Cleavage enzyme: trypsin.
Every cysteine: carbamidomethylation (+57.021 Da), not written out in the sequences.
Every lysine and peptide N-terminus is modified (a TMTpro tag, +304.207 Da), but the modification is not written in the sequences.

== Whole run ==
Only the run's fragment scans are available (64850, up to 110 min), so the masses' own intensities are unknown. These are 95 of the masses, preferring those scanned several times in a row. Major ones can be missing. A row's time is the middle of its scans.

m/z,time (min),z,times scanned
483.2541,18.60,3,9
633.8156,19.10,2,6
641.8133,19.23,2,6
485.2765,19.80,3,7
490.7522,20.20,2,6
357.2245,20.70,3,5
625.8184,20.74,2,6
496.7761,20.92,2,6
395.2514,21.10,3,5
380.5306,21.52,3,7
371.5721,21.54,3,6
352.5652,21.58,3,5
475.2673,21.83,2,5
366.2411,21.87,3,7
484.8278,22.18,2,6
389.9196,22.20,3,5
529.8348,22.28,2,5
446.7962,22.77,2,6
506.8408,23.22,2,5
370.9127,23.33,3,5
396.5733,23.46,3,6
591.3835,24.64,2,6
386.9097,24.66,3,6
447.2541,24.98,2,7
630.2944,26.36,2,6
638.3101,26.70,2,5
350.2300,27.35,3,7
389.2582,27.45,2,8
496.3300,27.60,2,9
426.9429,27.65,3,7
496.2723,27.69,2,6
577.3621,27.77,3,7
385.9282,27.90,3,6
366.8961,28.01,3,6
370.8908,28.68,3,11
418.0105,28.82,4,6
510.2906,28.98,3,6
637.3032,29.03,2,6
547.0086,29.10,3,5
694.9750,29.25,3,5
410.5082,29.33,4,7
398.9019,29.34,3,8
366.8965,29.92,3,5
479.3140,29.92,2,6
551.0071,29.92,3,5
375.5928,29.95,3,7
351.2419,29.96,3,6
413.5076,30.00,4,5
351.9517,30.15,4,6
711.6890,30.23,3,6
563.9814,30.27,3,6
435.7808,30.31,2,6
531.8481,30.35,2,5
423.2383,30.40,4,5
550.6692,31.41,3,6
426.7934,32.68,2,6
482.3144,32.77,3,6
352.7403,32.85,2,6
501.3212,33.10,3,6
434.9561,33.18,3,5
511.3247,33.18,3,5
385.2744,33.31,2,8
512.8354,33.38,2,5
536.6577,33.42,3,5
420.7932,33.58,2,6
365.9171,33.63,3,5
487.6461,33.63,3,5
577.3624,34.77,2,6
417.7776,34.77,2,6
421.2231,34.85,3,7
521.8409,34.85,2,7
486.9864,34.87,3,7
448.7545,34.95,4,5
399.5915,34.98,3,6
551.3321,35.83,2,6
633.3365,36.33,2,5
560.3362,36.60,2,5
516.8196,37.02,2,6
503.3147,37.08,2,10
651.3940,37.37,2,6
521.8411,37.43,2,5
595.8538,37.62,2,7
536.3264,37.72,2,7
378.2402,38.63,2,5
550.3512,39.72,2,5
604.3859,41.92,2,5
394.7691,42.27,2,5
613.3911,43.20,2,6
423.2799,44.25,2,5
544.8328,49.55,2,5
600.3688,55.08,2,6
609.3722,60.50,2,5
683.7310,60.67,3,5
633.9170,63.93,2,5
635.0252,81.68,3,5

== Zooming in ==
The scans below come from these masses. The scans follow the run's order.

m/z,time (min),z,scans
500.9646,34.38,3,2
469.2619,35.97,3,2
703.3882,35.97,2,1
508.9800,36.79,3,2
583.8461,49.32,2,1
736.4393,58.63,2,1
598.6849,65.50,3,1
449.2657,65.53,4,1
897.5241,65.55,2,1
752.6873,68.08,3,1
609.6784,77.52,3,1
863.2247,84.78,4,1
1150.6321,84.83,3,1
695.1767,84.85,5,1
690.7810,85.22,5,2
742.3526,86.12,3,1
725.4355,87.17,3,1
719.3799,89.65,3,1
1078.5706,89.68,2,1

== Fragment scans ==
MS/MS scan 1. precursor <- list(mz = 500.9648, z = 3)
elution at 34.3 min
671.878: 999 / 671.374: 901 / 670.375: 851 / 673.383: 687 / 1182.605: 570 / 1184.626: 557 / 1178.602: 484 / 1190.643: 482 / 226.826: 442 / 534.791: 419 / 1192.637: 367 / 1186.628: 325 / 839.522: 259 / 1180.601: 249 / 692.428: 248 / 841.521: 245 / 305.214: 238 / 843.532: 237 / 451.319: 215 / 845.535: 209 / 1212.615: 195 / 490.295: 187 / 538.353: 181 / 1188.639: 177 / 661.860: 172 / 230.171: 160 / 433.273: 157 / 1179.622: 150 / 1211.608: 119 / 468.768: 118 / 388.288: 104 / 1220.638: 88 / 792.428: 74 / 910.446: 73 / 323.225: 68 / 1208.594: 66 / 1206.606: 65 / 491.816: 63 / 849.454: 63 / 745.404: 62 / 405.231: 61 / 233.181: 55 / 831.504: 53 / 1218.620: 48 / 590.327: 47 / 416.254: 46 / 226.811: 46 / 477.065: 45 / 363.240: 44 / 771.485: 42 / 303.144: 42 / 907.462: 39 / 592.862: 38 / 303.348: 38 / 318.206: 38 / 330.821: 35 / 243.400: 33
Plausible peptides:
1. QGYRGPSK	probable
Assigned peaks: 451.32 y1 | 538.35 y2 | 318.21 y3^2 | 692.43 y4 | 433.27 b1 | 490.30 b2 | 405.23 b4^2 | 831.50 y5-NH3 | 416.25 y5-NH3^2 | 792.43 b4-NH3 | 849.45 b5-NH3 | 305.21 cleaved tag

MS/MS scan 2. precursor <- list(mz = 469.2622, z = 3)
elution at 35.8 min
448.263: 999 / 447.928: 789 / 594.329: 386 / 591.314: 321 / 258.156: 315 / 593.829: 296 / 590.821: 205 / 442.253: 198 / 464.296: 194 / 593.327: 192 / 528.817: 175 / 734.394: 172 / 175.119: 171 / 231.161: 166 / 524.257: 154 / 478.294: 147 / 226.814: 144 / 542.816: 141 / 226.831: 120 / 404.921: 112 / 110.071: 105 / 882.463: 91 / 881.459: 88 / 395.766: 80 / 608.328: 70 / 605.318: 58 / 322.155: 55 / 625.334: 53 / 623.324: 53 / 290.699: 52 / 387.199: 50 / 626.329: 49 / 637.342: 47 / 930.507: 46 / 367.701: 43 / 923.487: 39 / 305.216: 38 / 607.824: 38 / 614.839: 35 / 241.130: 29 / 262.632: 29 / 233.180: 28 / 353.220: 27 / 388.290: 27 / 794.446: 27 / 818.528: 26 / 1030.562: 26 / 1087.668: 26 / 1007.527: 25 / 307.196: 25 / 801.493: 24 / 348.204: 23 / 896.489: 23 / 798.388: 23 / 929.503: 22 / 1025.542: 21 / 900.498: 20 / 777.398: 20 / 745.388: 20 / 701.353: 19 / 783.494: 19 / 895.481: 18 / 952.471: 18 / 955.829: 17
Plausible peptides:
1. RFPLHEM(+15.99)R	probable
Assigned peaks: 175.12 y1 | 322.16 y2 | 798.39 y6 | 231.16 b1^2 | 353.22 b3^2 | 818.53 b4 | 478.29 b5^2 | 542.82 b6^2 | 258.16 y2-CH4SO | 387.20 y3-CH4SO | 524.26 y4-CH4SO | 637.34 y5-CH4SO | 734.39 y6-CH4SO | 881.46 y7-CH4SO | 801.49 b4-NH3 | 607.82 b7-NH3^2 | 447.93 precursor-CH4SO^3 | 110.07 H immonium | 305.22 cleaved tag | 448.26 precursor-CH4SO^3+i | 882.46 y7-CH4SO+i

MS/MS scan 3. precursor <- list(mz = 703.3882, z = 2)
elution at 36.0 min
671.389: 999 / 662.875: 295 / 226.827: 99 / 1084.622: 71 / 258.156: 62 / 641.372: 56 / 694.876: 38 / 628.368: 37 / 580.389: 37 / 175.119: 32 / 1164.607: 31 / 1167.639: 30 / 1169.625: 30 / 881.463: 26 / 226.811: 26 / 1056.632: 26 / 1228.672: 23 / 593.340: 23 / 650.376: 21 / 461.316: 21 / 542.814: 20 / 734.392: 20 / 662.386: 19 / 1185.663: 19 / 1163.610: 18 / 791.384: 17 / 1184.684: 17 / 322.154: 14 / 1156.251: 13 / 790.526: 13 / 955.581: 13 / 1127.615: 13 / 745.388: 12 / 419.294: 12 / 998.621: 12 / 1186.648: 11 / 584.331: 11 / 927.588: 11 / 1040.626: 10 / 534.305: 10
Same neutral mass as scan 2, at another charge and at about the same time. Shared peaks include scan 2's b6^2, y1 and y2.
Plausible peptides:
1. RFPLHEM(+15.99)R	probable
Assigned peaks: 175.12 y1 | 322.15 y2 | 461.32 b1 | 955.58 b5 | 1084.62 b6 | 542.81 b6^2 | 258.16 y2-CH4SO | 734.39 y6-CH4SO | 881.46 y7-CH4SO | 534.31 b6-NH3^2 | 580.39 a2 | 927.59 a5 | 1056.63 a6 | 671.39 precursor-CH4SO^2 | 694.88 precursor-NH3^2

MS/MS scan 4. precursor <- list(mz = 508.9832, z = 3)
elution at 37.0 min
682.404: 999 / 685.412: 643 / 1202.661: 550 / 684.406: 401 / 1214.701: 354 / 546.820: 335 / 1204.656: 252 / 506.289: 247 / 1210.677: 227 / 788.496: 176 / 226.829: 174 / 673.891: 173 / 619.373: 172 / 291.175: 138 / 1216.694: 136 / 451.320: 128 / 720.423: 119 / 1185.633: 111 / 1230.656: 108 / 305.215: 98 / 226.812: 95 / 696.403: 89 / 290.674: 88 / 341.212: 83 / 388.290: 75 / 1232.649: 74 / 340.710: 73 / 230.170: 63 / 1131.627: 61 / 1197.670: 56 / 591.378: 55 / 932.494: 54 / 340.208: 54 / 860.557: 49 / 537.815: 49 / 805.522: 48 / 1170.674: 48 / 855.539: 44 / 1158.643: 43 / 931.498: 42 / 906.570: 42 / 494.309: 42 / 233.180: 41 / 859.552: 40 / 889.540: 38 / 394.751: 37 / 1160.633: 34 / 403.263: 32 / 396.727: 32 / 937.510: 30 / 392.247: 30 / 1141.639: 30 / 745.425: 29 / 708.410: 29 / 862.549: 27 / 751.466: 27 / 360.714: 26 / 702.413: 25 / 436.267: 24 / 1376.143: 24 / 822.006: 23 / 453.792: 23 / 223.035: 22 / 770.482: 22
Plausible peptides:
1. SNITPTRK	secure
Assigned peaks: 451.32 y1 | 805.52 y4 | 403.26 y4^2 | 906.57 y5 | 453.79 y5^2 | 392.25 b1 | 506.29 b2 | 619.37 b3 | 720.42 b4 | 537.82 b7^2 | 788.50 y4-NH3 | 394.75 y4-NH3^2 | 889.54 y5-NH3 | 702.41 b4-H2O | 591.38 a3 | 305.22 cleaved tag

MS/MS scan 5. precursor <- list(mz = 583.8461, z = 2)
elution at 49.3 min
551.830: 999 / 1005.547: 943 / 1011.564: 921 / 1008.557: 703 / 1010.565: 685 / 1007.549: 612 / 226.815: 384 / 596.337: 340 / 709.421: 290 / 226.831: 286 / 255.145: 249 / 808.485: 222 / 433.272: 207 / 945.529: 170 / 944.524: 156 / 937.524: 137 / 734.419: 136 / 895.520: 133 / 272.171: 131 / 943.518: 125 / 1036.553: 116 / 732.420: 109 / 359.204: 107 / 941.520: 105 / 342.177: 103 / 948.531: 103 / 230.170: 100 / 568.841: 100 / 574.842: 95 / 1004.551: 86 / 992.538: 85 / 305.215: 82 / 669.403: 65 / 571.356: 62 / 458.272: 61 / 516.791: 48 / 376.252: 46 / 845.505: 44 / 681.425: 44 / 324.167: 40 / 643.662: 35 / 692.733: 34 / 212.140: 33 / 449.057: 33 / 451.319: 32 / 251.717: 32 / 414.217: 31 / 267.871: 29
Plausible peptides:
1. QYLVSPR	secure
Assigned peaks: 272.17 y2 | 359.20 y3 | 458.27 y4 | 571.36 y5 | 734.42 y6 | 433.27 b1 | 596.34 b2 | 709.42 b3 | 808.49 b4 | 895.52 b5 | 255.15 y2-NH3 | 342.18 y3-NH3 | 681.43 a3 | 574.84 precursor-H2O^2 | 305.22 cleaved tag

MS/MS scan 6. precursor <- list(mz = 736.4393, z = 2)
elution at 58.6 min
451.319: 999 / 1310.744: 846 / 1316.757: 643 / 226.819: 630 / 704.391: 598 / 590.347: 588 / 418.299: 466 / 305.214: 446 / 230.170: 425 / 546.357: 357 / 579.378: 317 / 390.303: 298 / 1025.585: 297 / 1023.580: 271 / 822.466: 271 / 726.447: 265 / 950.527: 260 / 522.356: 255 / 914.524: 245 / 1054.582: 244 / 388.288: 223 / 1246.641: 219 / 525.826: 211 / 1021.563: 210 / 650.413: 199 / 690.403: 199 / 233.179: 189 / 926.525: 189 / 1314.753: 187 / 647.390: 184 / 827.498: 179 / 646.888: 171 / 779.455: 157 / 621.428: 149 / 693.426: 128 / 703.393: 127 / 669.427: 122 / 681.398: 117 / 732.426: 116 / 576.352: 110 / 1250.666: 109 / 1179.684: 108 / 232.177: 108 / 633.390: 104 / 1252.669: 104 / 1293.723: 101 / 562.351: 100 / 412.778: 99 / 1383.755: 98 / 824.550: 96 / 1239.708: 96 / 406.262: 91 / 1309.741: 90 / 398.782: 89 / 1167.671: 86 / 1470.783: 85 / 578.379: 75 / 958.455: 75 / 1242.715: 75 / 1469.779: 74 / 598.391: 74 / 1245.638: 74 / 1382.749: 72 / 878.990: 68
Plausible peptides:
1. IQFEQAK	secure
Assigned peaks: 451.32 y1 | 522.36 y2 | 650.41 y3 | 779.46 y4 | 926.53 y5 | 1054.58 y6 | 418.30 b1 | 546.36 b2 | 693.43 b3 | 822.47 b4 | 950.53 b5 | 1021.56 b6 | 633.39 y3-NH3 | 390.30 a1 | 305.21 cleaved tag

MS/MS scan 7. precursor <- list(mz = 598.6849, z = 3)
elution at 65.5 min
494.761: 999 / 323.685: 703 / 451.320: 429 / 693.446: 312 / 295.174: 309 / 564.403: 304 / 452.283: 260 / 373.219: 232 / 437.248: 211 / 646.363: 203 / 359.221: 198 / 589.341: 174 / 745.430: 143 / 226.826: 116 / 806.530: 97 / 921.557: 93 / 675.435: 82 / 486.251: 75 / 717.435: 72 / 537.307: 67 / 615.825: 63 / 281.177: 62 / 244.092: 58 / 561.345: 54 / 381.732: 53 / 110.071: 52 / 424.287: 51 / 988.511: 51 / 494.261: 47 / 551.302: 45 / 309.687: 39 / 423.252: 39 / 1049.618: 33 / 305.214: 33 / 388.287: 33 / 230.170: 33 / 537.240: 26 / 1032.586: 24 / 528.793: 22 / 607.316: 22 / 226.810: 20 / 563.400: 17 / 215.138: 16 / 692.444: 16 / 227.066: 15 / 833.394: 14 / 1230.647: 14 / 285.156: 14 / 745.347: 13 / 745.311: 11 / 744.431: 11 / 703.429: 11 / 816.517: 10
Plausible peptides:
1. FHGVQDIEIK	secure
Assigned peaks: 451.32 y1 | 564.40 y2 | 693.45 y3 | 806.53 y4 | 921.56 y5 | 1049.62 y6 | 452.28 b1 | 589.34 b2 | 295.17 b2^2 | 646.36 b3 | 323.69 b3^2 | 745.43 b4 | 373.22 b4^2 | 437.25 b5^2 | 988.51 b6 | 494.76 b6^2 | 551.30 b7^2 | 1230.65 b8 | 615.83 b8^2 | 675.44 y3-H2O | 1032.59 y6-NH3 | 486.25 b6-NH3^2 | 607.32 b8-NH3^2 | 424.29 a1 | 561.35 a2 | 717.44 a4 | 244.09 internal QD | 285.16 internal GVQ | 110.07 H immonium | 305.21 cleaved tag

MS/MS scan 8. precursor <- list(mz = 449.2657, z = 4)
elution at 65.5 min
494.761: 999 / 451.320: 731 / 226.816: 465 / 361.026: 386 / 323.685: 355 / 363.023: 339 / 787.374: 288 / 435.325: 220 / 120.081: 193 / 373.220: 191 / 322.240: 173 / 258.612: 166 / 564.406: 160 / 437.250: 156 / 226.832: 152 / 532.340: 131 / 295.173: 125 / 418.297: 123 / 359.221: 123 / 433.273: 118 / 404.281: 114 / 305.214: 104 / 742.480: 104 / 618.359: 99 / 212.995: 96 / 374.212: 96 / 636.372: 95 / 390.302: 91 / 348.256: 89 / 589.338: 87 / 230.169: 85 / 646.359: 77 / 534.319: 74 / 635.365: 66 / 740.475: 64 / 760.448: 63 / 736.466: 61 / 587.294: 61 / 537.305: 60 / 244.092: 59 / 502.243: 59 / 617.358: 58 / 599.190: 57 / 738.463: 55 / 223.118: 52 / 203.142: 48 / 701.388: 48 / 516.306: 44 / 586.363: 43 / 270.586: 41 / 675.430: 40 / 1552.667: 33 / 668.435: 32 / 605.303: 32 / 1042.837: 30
The same neutral mass as scan 7, in a different charge state and at about the same time. Recurring here: scan 7's b2^2, b3, b3^2, b4^2, b5^2, b6^2, y1 and y2.
Plausible peptides:
1. FHGVQDIEIK	secure
Assigned peaks: 451.32 y1 | 564.41 y2 | 589.34 b2 | 295.17 b2^2 | 646.36 b3 | 323.69 b3^2 | 373.22 b4^2 | 437.25 b5^2 | 494.76 b6^2 | 675.43 y3-H2O | 516.31 y6-H2O^2 | 618.36 a3 | 244.09 internal QD | 120.08 F immonium | 305.21 cleaved tag

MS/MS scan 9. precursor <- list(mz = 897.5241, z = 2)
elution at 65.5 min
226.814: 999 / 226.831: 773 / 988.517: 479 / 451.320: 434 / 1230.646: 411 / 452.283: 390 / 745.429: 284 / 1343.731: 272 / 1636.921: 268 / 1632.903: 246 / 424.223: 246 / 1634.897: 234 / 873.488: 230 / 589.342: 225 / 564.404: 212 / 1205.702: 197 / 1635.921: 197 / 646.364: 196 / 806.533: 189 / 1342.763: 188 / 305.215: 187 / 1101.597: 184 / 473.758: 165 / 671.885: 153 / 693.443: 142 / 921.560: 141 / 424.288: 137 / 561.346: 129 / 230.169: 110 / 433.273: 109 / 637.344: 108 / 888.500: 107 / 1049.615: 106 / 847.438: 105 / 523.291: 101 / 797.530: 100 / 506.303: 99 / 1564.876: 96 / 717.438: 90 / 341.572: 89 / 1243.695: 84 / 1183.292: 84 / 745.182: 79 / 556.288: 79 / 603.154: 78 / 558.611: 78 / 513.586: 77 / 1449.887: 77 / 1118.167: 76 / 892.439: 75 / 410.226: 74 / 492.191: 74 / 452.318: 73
The same neutral mass as scan 8, at another charge and at about the same time. The peaks in common include scan 8's b2, b3, y1 and y2.
Plausible peptides:
1. FHGVQDIEIK	secure
Assigned peaks: 451.32 y1 | 564.40 y2 | 693.44 y3 | 806.53 y4 | 921.56 y5 | 1049.62 y6 | 1205.70 y8 | 1342.76 y9 | 671.89 y9^2 | 452.28 b1 | 589.34 b2 | 646.36 b3 | 745.43 b4 | 873.49 b5 | 988.52 b6 | 1101.60 b7 | 1230.65 b8 | 1343.73 b9 | 424.29 a1 | 561.35 a2 | 717.44 a4 | 305.22 cleaved tag

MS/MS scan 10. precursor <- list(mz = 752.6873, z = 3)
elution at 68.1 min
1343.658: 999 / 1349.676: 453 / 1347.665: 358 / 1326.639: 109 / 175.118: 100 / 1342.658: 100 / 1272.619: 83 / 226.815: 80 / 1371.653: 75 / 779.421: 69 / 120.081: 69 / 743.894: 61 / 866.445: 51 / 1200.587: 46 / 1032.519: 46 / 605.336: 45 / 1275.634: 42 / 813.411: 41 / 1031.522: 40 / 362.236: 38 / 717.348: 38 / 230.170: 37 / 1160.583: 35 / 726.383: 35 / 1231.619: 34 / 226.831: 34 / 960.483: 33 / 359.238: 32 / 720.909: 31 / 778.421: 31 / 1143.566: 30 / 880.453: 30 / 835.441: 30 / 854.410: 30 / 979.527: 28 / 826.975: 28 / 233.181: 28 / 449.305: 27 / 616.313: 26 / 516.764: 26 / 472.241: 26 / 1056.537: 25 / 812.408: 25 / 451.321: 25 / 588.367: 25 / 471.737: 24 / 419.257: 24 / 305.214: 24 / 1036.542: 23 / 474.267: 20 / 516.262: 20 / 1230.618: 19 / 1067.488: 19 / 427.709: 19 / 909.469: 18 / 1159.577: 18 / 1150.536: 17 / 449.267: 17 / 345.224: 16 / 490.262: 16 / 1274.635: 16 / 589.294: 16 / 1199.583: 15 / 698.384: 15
Plausible peptides:
1. NWFNLM(+15.99)M(+15.99)EHQDDLAR	probable
Assigned peaks: 175.12 y1 | 359.24 y3 | 474.27 y4 | 589.29 y5 | 717.35 y6 | 854.41 y7 | 427.71 y7^2 | 419.26 b1 | 605.34 b2 | 866.45 b4 | 979.53 b5 | 120.08 F immonium | 305.21 cleaved tag

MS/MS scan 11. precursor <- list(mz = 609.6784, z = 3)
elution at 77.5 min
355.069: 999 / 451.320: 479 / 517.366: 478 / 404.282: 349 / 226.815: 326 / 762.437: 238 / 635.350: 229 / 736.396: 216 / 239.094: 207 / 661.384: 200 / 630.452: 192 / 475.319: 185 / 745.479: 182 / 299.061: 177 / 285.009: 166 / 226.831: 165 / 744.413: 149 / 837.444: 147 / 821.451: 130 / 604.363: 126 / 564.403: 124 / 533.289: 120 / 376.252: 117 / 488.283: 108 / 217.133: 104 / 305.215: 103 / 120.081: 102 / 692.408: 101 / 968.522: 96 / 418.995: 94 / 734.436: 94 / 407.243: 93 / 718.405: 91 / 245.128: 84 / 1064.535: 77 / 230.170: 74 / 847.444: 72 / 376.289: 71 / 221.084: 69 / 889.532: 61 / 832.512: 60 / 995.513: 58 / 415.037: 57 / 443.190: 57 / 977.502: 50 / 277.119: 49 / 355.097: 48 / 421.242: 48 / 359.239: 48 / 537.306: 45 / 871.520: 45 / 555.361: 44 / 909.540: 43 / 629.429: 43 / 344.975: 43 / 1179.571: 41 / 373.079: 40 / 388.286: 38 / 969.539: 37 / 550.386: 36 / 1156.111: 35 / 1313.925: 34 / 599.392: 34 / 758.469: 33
Plausible peptides:
1. VILDSGTTTFEIAR	secure
Assigned peaks: 359.24 y3 | 488.28 y4 | 635.35 y5 | 736.40 y6 | 837.44 y7 | 995.51 y9 | 404.28 b1 | 517.37 b2 | 630.45 b3 | 745.48 b4 | 832.51 b5 | 889.53 b6 | 977.50 y9-H2O | 1064.54 y10-H2O | 1179.57 y11-H2O | 871.52 b6-H2O | 376.29 a1 | 120.08 F immonium | 305.22 cleaved tag

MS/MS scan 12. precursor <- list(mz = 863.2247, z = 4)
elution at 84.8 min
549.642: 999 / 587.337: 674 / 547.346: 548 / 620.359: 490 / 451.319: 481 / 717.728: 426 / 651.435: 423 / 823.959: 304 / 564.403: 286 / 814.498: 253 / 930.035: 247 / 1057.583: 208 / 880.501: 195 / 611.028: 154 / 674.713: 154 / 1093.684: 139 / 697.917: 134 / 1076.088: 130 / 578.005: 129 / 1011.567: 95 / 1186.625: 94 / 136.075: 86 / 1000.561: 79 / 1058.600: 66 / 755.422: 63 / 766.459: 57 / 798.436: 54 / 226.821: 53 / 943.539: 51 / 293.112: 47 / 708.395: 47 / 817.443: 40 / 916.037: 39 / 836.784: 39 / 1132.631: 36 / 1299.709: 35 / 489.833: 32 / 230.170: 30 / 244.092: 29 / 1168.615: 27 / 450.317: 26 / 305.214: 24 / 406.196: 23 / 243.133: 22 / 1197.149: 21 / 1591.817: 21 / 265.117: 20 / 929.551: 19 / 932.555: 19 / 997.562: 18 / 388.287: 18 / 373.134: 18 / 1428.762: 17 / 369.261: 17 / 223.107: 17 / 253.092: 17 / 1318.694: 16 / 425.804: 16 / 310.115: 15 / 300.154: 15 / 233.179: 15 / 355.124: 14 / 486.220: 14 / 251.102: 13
Plausible peptides:
1. KLQDPFGHDLVYELEGGEYSLK	secure
Assigned peaks: 451.32 y1 | 564.40 y2 | 651.44 y3 | 814.50 y4 | 943.54 y5 | 1000.56 y6 | 1057.58 y7 | 1186.63 y8 | 1299.71 y9 | 1428.76 y10 | 1591.82 y11 | 369.26 b1^2 | 425.80 b2^2 | 489.83 b3^2 | 1093.68 b4 | 547.35 b4^2 | 697.92 b7^2 | 823.96 b9^2 | 549.64 b9^3 | 880.50 b10^2 | 587.34 b10^3 | 930.04 b11^2 | 620.36 b11^3 | 1011.57 b12^2 | 674.71 b12^3 | 1076.09 b13^2 | 717.73 b13^3 | 1132.63 b14^2 | 755.42 b14^3 | 1197.15 b15^2 | 798.44 b15^3 | 817.44 b16^3 | 1318.69 b18^2 | 1168.62 y8-H2O | 223.11 internal YS-CO | 243.13 internal EL | 244.09 internal QD | 251.10 internal YS | 253.09 internal HD | 265.12 internal YE-CO | 293.11 internal YE | 300.15 internal LEG | 310.12 internal GHD | 373.13 internal EGGE | 406.20 internal YEL | 136.08 Y immonium | 305.21 cleaved tag

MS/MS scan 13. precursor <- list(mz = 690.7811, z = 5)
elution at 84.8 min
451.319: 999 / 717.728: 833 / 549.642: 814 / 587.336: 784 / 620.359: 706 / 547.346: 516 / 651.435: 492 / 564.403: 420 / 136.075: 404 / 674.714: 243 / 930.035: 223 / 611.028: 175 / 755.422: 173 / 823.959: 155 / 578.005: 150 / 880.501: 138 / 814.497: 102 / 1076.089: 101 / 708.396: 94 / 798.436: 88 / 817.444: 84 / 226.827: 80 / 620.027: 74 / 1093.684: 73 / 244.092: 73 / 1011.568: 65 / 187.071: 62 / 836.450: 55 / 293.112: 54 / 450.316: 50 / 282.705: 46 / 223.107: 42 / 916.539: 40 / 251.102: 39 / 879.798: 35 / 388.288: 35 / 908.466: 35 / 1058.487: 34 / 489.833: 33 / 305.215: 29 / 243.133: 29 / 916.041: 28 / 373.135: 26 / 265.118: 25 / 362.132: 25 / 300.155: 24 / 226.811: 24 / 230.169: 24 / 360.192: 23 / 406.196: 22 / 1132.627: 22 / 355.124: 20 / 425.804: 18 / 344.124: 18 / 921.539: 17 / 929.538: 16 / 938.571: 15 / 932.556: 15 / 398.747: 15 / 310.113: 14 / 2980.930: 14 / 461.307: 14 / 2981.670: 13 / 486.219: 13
Same neutral mass as scan 12, in a different charge state and at about the same time. The peaks in common include that scan's b14^2, b14^3, b15^3, b16^3, y1, y2, y3 and y4.
Plausible peptides:
1. KLQDPFGHDLVYELEGGEYSLK	secure
Assigned peaks: 451.32 y1 | 564.40 y2 | 282.71 y2^2 | 651.44 y3 | 814.50 y4 | 425.80 b2^2 | 489.83 b3^2 | 1093.68 b4 | 547.35 b4^2 | 823.96 b9^2 | 549.64 b9^3 | 880.50 b10^2 | 587.34 b10^3 | 930.04 b11^2 | 620.36 b11^3 | 1011.57 b12^2 | 674.71 b12^3 | 1076.09 b13^2 | 717.73 b13^3 | 1132.63 b14^2 | 755.42 b14^3 | 798.44 b15^3 | 817.44 b16^3 | 836.45 b17^3 | 398.75 y4-H2O^2 | 187.07 internal EG | 223.11 internal YS-CO | 243.13 internal EL | 244.09 internal QD | 251.10 internal YS | 265.12 internal YE-CO | 293.11 internal YE | 300.16 internal LEG | 310.11 internal GHD | 373.14 internal EGGE | 406.20 internal YEL | 136.08 Y immonium | 305.22 cleaved tag

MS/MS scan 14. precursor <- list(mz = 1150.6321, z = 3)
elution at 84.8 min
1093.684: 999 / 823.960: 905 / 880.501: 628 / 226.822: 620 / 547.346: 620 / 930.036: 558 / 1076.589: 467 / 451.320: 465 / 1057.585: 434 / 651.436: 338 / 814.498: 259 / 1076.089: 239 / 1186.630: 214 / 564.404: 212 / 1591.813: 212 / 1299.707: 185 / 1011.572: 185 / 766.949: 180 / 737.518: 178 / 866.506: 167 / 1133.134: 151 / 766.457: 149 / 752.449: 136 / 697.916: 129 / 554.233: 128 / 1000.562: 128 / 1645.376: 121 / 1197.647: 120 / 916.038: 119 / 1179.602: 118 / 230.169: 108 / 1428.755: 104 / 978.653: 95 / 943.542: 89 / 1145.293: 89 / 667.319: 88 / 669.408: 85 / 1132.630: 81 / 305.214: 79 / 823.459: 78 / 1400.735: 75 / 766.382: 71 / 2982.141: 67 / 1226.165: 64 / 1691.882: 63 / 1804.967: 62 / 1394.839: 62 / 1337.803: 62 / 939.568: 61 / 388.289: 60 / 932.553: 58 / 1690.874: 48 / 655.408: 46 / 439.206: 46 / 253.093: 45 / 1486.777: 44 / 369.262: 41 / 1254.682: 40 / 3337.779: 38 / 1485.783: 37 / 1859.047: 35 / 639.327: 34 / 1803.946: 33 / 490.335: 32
The same neutral mass as scan 12, at another charge and at about the same time. The peaks in common include that scan's y4, y5, y6, y7, y8, y9, y10 and y11.
Plausible peptides:
1. KLQDPFGHDLVYELEGGEYSLK	secure
Assigned peaks: 451.32 y1 | 564.40 y2 | 651.44 y3 | 814.50 y4 | 943.54 y5 | 1000.56 y6 | 1057.59 y7 | 1186.63 y8 | 1299.71 y9 | 1428.76 y10 | 1591.81 y11 | 1690.87 y12 | 737.52 b1 | 369.26 b1^2 | 978.65 b3 | 1093.68 b4 | 547.35 b4^2 | 1337.80 b6 | 669.41 b6^2 | 1394.84 b7 | 697.92 b7^2 | 823.96 b9^2 | 880.50 b10^2 | 1859.05 b11 | 930.04 b11^2 | 1011.57 b12^2 | 1076.09 b13^2 | 1132.63 b14^2 | 253.09 internal HD | 439.21 internal PFGH | 554.23 internal PFGHD | 667.32 internal PFGHDL | 305.21 cleaved tag | 1076.59 b13^2+i | 1133.13 b14^2+i | 1691.88 y12+i

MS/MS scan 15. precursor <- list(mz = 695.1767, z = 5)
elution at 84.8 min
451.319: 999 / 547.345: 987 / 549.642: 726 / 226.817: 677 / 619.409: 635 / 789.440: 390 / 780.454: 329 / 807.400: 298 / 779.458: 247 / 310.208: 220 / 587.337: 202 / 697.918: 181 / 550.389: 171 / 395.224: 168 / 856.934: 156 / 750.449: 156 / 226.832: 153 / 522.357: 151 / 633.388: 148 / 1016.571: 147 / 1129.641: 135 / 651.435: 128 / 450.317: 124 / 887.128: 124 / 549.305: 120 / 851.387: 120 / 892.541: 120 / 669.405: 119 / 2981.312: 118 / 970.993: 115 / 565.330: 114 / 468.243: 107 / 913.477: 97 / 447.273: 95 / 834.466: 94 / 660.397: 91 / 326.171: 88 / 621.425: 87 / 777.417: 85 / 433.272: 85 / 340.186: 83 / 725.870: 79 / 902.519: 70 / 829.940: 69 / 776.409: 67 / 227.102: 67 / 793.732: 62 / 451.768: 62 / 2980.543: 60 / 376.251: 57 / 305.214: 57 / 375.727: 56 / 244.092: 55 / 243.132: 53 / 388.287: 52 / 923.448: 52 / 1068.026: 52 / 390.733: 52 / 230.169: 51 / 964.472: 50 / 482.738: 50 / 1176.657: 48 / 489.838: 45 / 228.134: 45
Against scan 14, this peptide measures about 21.97 Da heavier. Recurring here: that scan's b4^2, b6^2, b7^2, y1 and y3.
Plausible peptides:
1. KLQDPFGHDLVYELEGGEYSLK with a sodium ion in place of a proton (+21.982 Da); the site is not settled	probable
Assigned peaks: 451.32 y1 | 651.44 y3 | 725.87 y10^2 | 807.40 y11^2 | 856.93 y12^2 | 913.48 y13^2 | 970.99 y14^2 | 1068.03 y16^2 | 793.73 y18^3 | 547.35 b4^2 | 669.41 b6^2 | 697.92 b7^2 | 549.64 b9^3 | 587.34 b10^3 | 660.40 b6-H2O^2 | 243.13 internal LE | 244.09 internal QD | 305.21 cleaved tag

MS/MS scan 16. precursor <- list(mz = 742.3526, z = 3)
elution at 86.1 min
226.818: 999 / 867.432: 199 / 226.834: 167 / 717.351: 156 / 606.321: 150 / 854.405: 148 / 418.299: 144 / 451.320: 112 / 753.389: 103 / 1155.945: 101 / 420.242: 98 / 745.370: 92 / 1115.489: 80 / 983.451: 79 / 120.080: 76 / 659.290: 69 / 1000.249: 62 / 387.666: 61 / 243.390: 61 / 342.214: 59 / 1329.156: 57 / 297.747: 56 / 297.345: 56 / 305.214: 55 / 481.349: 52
Plausible peptides:
1. N(+0.98)WFNLMMEHQDDLAR	secure
Assigned peaks: 717.35 y6 | 854.41 y7 | 983.45 y8 | 420.24 b1 | 606.32 b2 | 753.39 b3 | 867.43 b4 | 342.21 y3-NH3 | 120.08 F immonium | 305.21 cleaved tag

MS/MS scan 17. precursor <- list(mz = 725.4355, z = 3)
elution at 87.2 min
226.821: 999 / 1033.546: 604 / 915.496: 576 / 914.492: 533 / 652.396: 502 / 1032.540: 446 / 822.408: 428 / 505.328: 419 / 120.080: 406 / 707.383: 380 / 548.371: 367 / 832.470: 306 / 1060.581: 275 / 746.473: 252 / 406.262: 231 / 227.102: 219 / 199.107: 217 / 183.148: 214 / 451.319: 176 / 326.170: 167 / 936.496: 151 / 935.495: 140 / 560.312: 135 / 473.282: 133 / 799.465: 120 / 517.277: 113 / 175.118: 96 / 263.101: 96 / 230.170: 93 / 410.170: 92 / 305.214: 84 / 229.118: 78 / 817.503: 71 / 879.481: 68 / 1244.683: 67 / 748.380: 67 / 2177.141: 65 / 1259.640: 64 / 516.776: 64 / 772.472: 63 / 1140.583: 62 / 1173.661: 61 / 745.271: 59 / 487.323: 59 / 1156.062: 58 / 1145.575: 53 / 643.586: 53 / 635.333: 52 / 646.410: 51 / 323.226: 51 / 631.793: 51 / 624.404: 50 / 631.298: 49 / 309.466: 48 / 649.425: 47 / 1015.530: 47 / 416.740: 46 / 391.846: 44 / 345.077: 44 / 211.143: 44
Plausible peptides:
1. LLDGEIDLAIAPTPK	secure
Assigned peaks: 451.32 y1 | 548.37 y2 | 649.43 y3 | 746.47 y4 | 817.50 y5 | 646.41 b3 | 832.47 b5 | 1060.58 b7 | 1173.66 b8 | 1244.68 b9 | 305.21 cleaved tag
Probable co-eluting peptide: TVFFDPEPIDFSQAVR, 3+, precursor 724.71. Ions: 175.12 y1 | 473.28 y4 | 505.33 b2 | 560.31 y5 | 652.40 b3 | 707.38 y6 | 799.47 b4 | 822.41 y7 | 914.49 b5 | 935.50 y8 | 1032.54 y9 | 1140.58 b7

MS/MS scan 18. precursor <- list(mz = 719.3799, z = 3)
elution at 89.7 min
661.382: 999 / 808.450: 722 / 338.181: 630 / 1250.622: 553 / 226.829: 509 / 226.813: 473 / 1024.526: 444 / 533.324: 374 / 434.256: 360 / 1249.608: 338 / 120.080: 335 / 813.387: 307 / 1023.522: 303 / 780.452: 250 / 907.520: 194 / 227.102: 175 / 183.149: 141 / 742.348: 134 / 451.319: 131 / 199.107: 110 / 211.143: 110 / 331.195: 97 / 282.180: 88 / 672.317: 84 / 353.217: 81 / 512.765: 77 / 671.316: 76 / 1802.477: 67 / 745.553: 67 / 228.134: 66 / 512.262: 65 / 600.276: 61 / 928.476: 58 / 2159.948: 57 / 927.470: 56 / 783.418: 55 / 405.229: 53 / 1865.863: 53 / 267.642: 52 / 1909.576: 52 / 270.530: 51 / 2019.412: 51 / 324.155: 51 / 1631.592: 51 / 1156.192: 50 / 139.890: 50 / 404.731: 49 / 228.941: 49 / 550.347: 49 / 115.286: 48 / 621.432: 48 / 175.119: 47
Plausible peptides:
1. EVQFVPEPLAAAFDYR	secure
Assigned peaks: 175.12 y1 | 338.18 y2 | 600.28 y4 | 671.32 y5 | 742.35 y6 | 813.39 y7 | 1023.52 y9 | 512.26 y9^2 | 1249.61 y11 | 434.26 b1 | 533.32 b2 | 661.38 b3 | 808.45 b4 | 907.52 b5 | 780.45 a4 | 183.15 internal PL-CO | 199.11 internal PE-CO | 211.14 internal PL | 227.10 internal PE | 228.13 internal VQ | 282.18 internal PLA | 324.16 internal PEP | 353.22 internal PLAA | 120.08 F immonium | 512.77 y9^2+i

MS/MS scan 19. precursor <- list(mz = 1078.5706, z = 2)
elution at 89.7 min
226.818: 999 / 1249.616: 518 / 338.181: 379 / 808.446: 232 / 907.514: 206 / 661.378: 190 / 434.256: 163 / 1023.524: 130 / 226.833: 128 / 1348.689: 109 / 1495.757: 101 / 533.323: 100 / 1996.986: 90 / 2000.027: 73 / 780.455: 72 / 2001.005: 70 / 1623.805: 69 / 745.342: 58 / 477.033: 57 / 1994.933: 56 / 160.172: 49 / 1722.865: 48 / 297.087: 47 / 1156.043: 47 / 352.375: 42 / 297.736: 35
The same neutral mass as scan 18, in a different charge state and at about the same time. The peaks in common include scan 18's b1, b2, b3, b4, b5, y2, y9 and y11.
Plausible peptides:
1. EVQFVPEPLAAAFDYR	probable
Assigned peaks: 338.18 y2 | 1023.52 y9 | 1249.62 y11 | 1348.69 y12 | 1495.76 y13 | 1623.81 y14 | 1722.87 y15 | 434.26 b1 | 533.32 b2 | 661.38 b3 | 808.45 b4 | 907.51 b5 | 780.46 a4

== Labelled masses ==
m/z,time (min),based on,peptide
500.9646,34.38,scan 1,QGYRGPSK
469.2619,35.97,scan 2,RFPLHEM(+15.99)R
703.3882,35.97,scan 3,RFPLHEM(+15.99)R
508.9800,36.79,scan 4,SNITPTRK
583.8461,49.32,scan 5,QYLVSPR
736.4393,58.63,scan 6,IQFEQAK
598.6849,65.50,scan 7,FHGVQDIEIK
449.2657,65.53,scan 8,FHGVQDIEIK
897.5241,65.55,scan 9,FHGVQDIEIK
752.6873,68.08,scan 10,NWFNLM(+15.99)M(+15.99)EHQDDLAR
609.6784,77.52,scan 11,VILDSGTTTFEIAR
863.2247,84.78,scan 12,KLQDPFGHDLVYELEGGEYSLK
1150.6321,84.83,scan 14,KLQDPFGHDLVYELEGGEYSLK
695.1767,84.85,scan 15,"KLQDPFGHDLVYELEGGEYSLK, carrying a sodium ion in place of a proton (+21.982 Da) at an undetermined site"
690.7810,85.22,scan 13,KLQDPFGHDLVYELEGGEYSLK
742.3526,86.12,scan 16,N(+0.98)WFNLMMEHQDDLAR
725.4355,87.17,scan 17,LLDGEIDLAIAPTPK
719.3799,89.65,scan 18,EVQFVPEPLAAAFDYR
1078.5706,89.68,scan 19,EVQFVPEPLAAAFDYR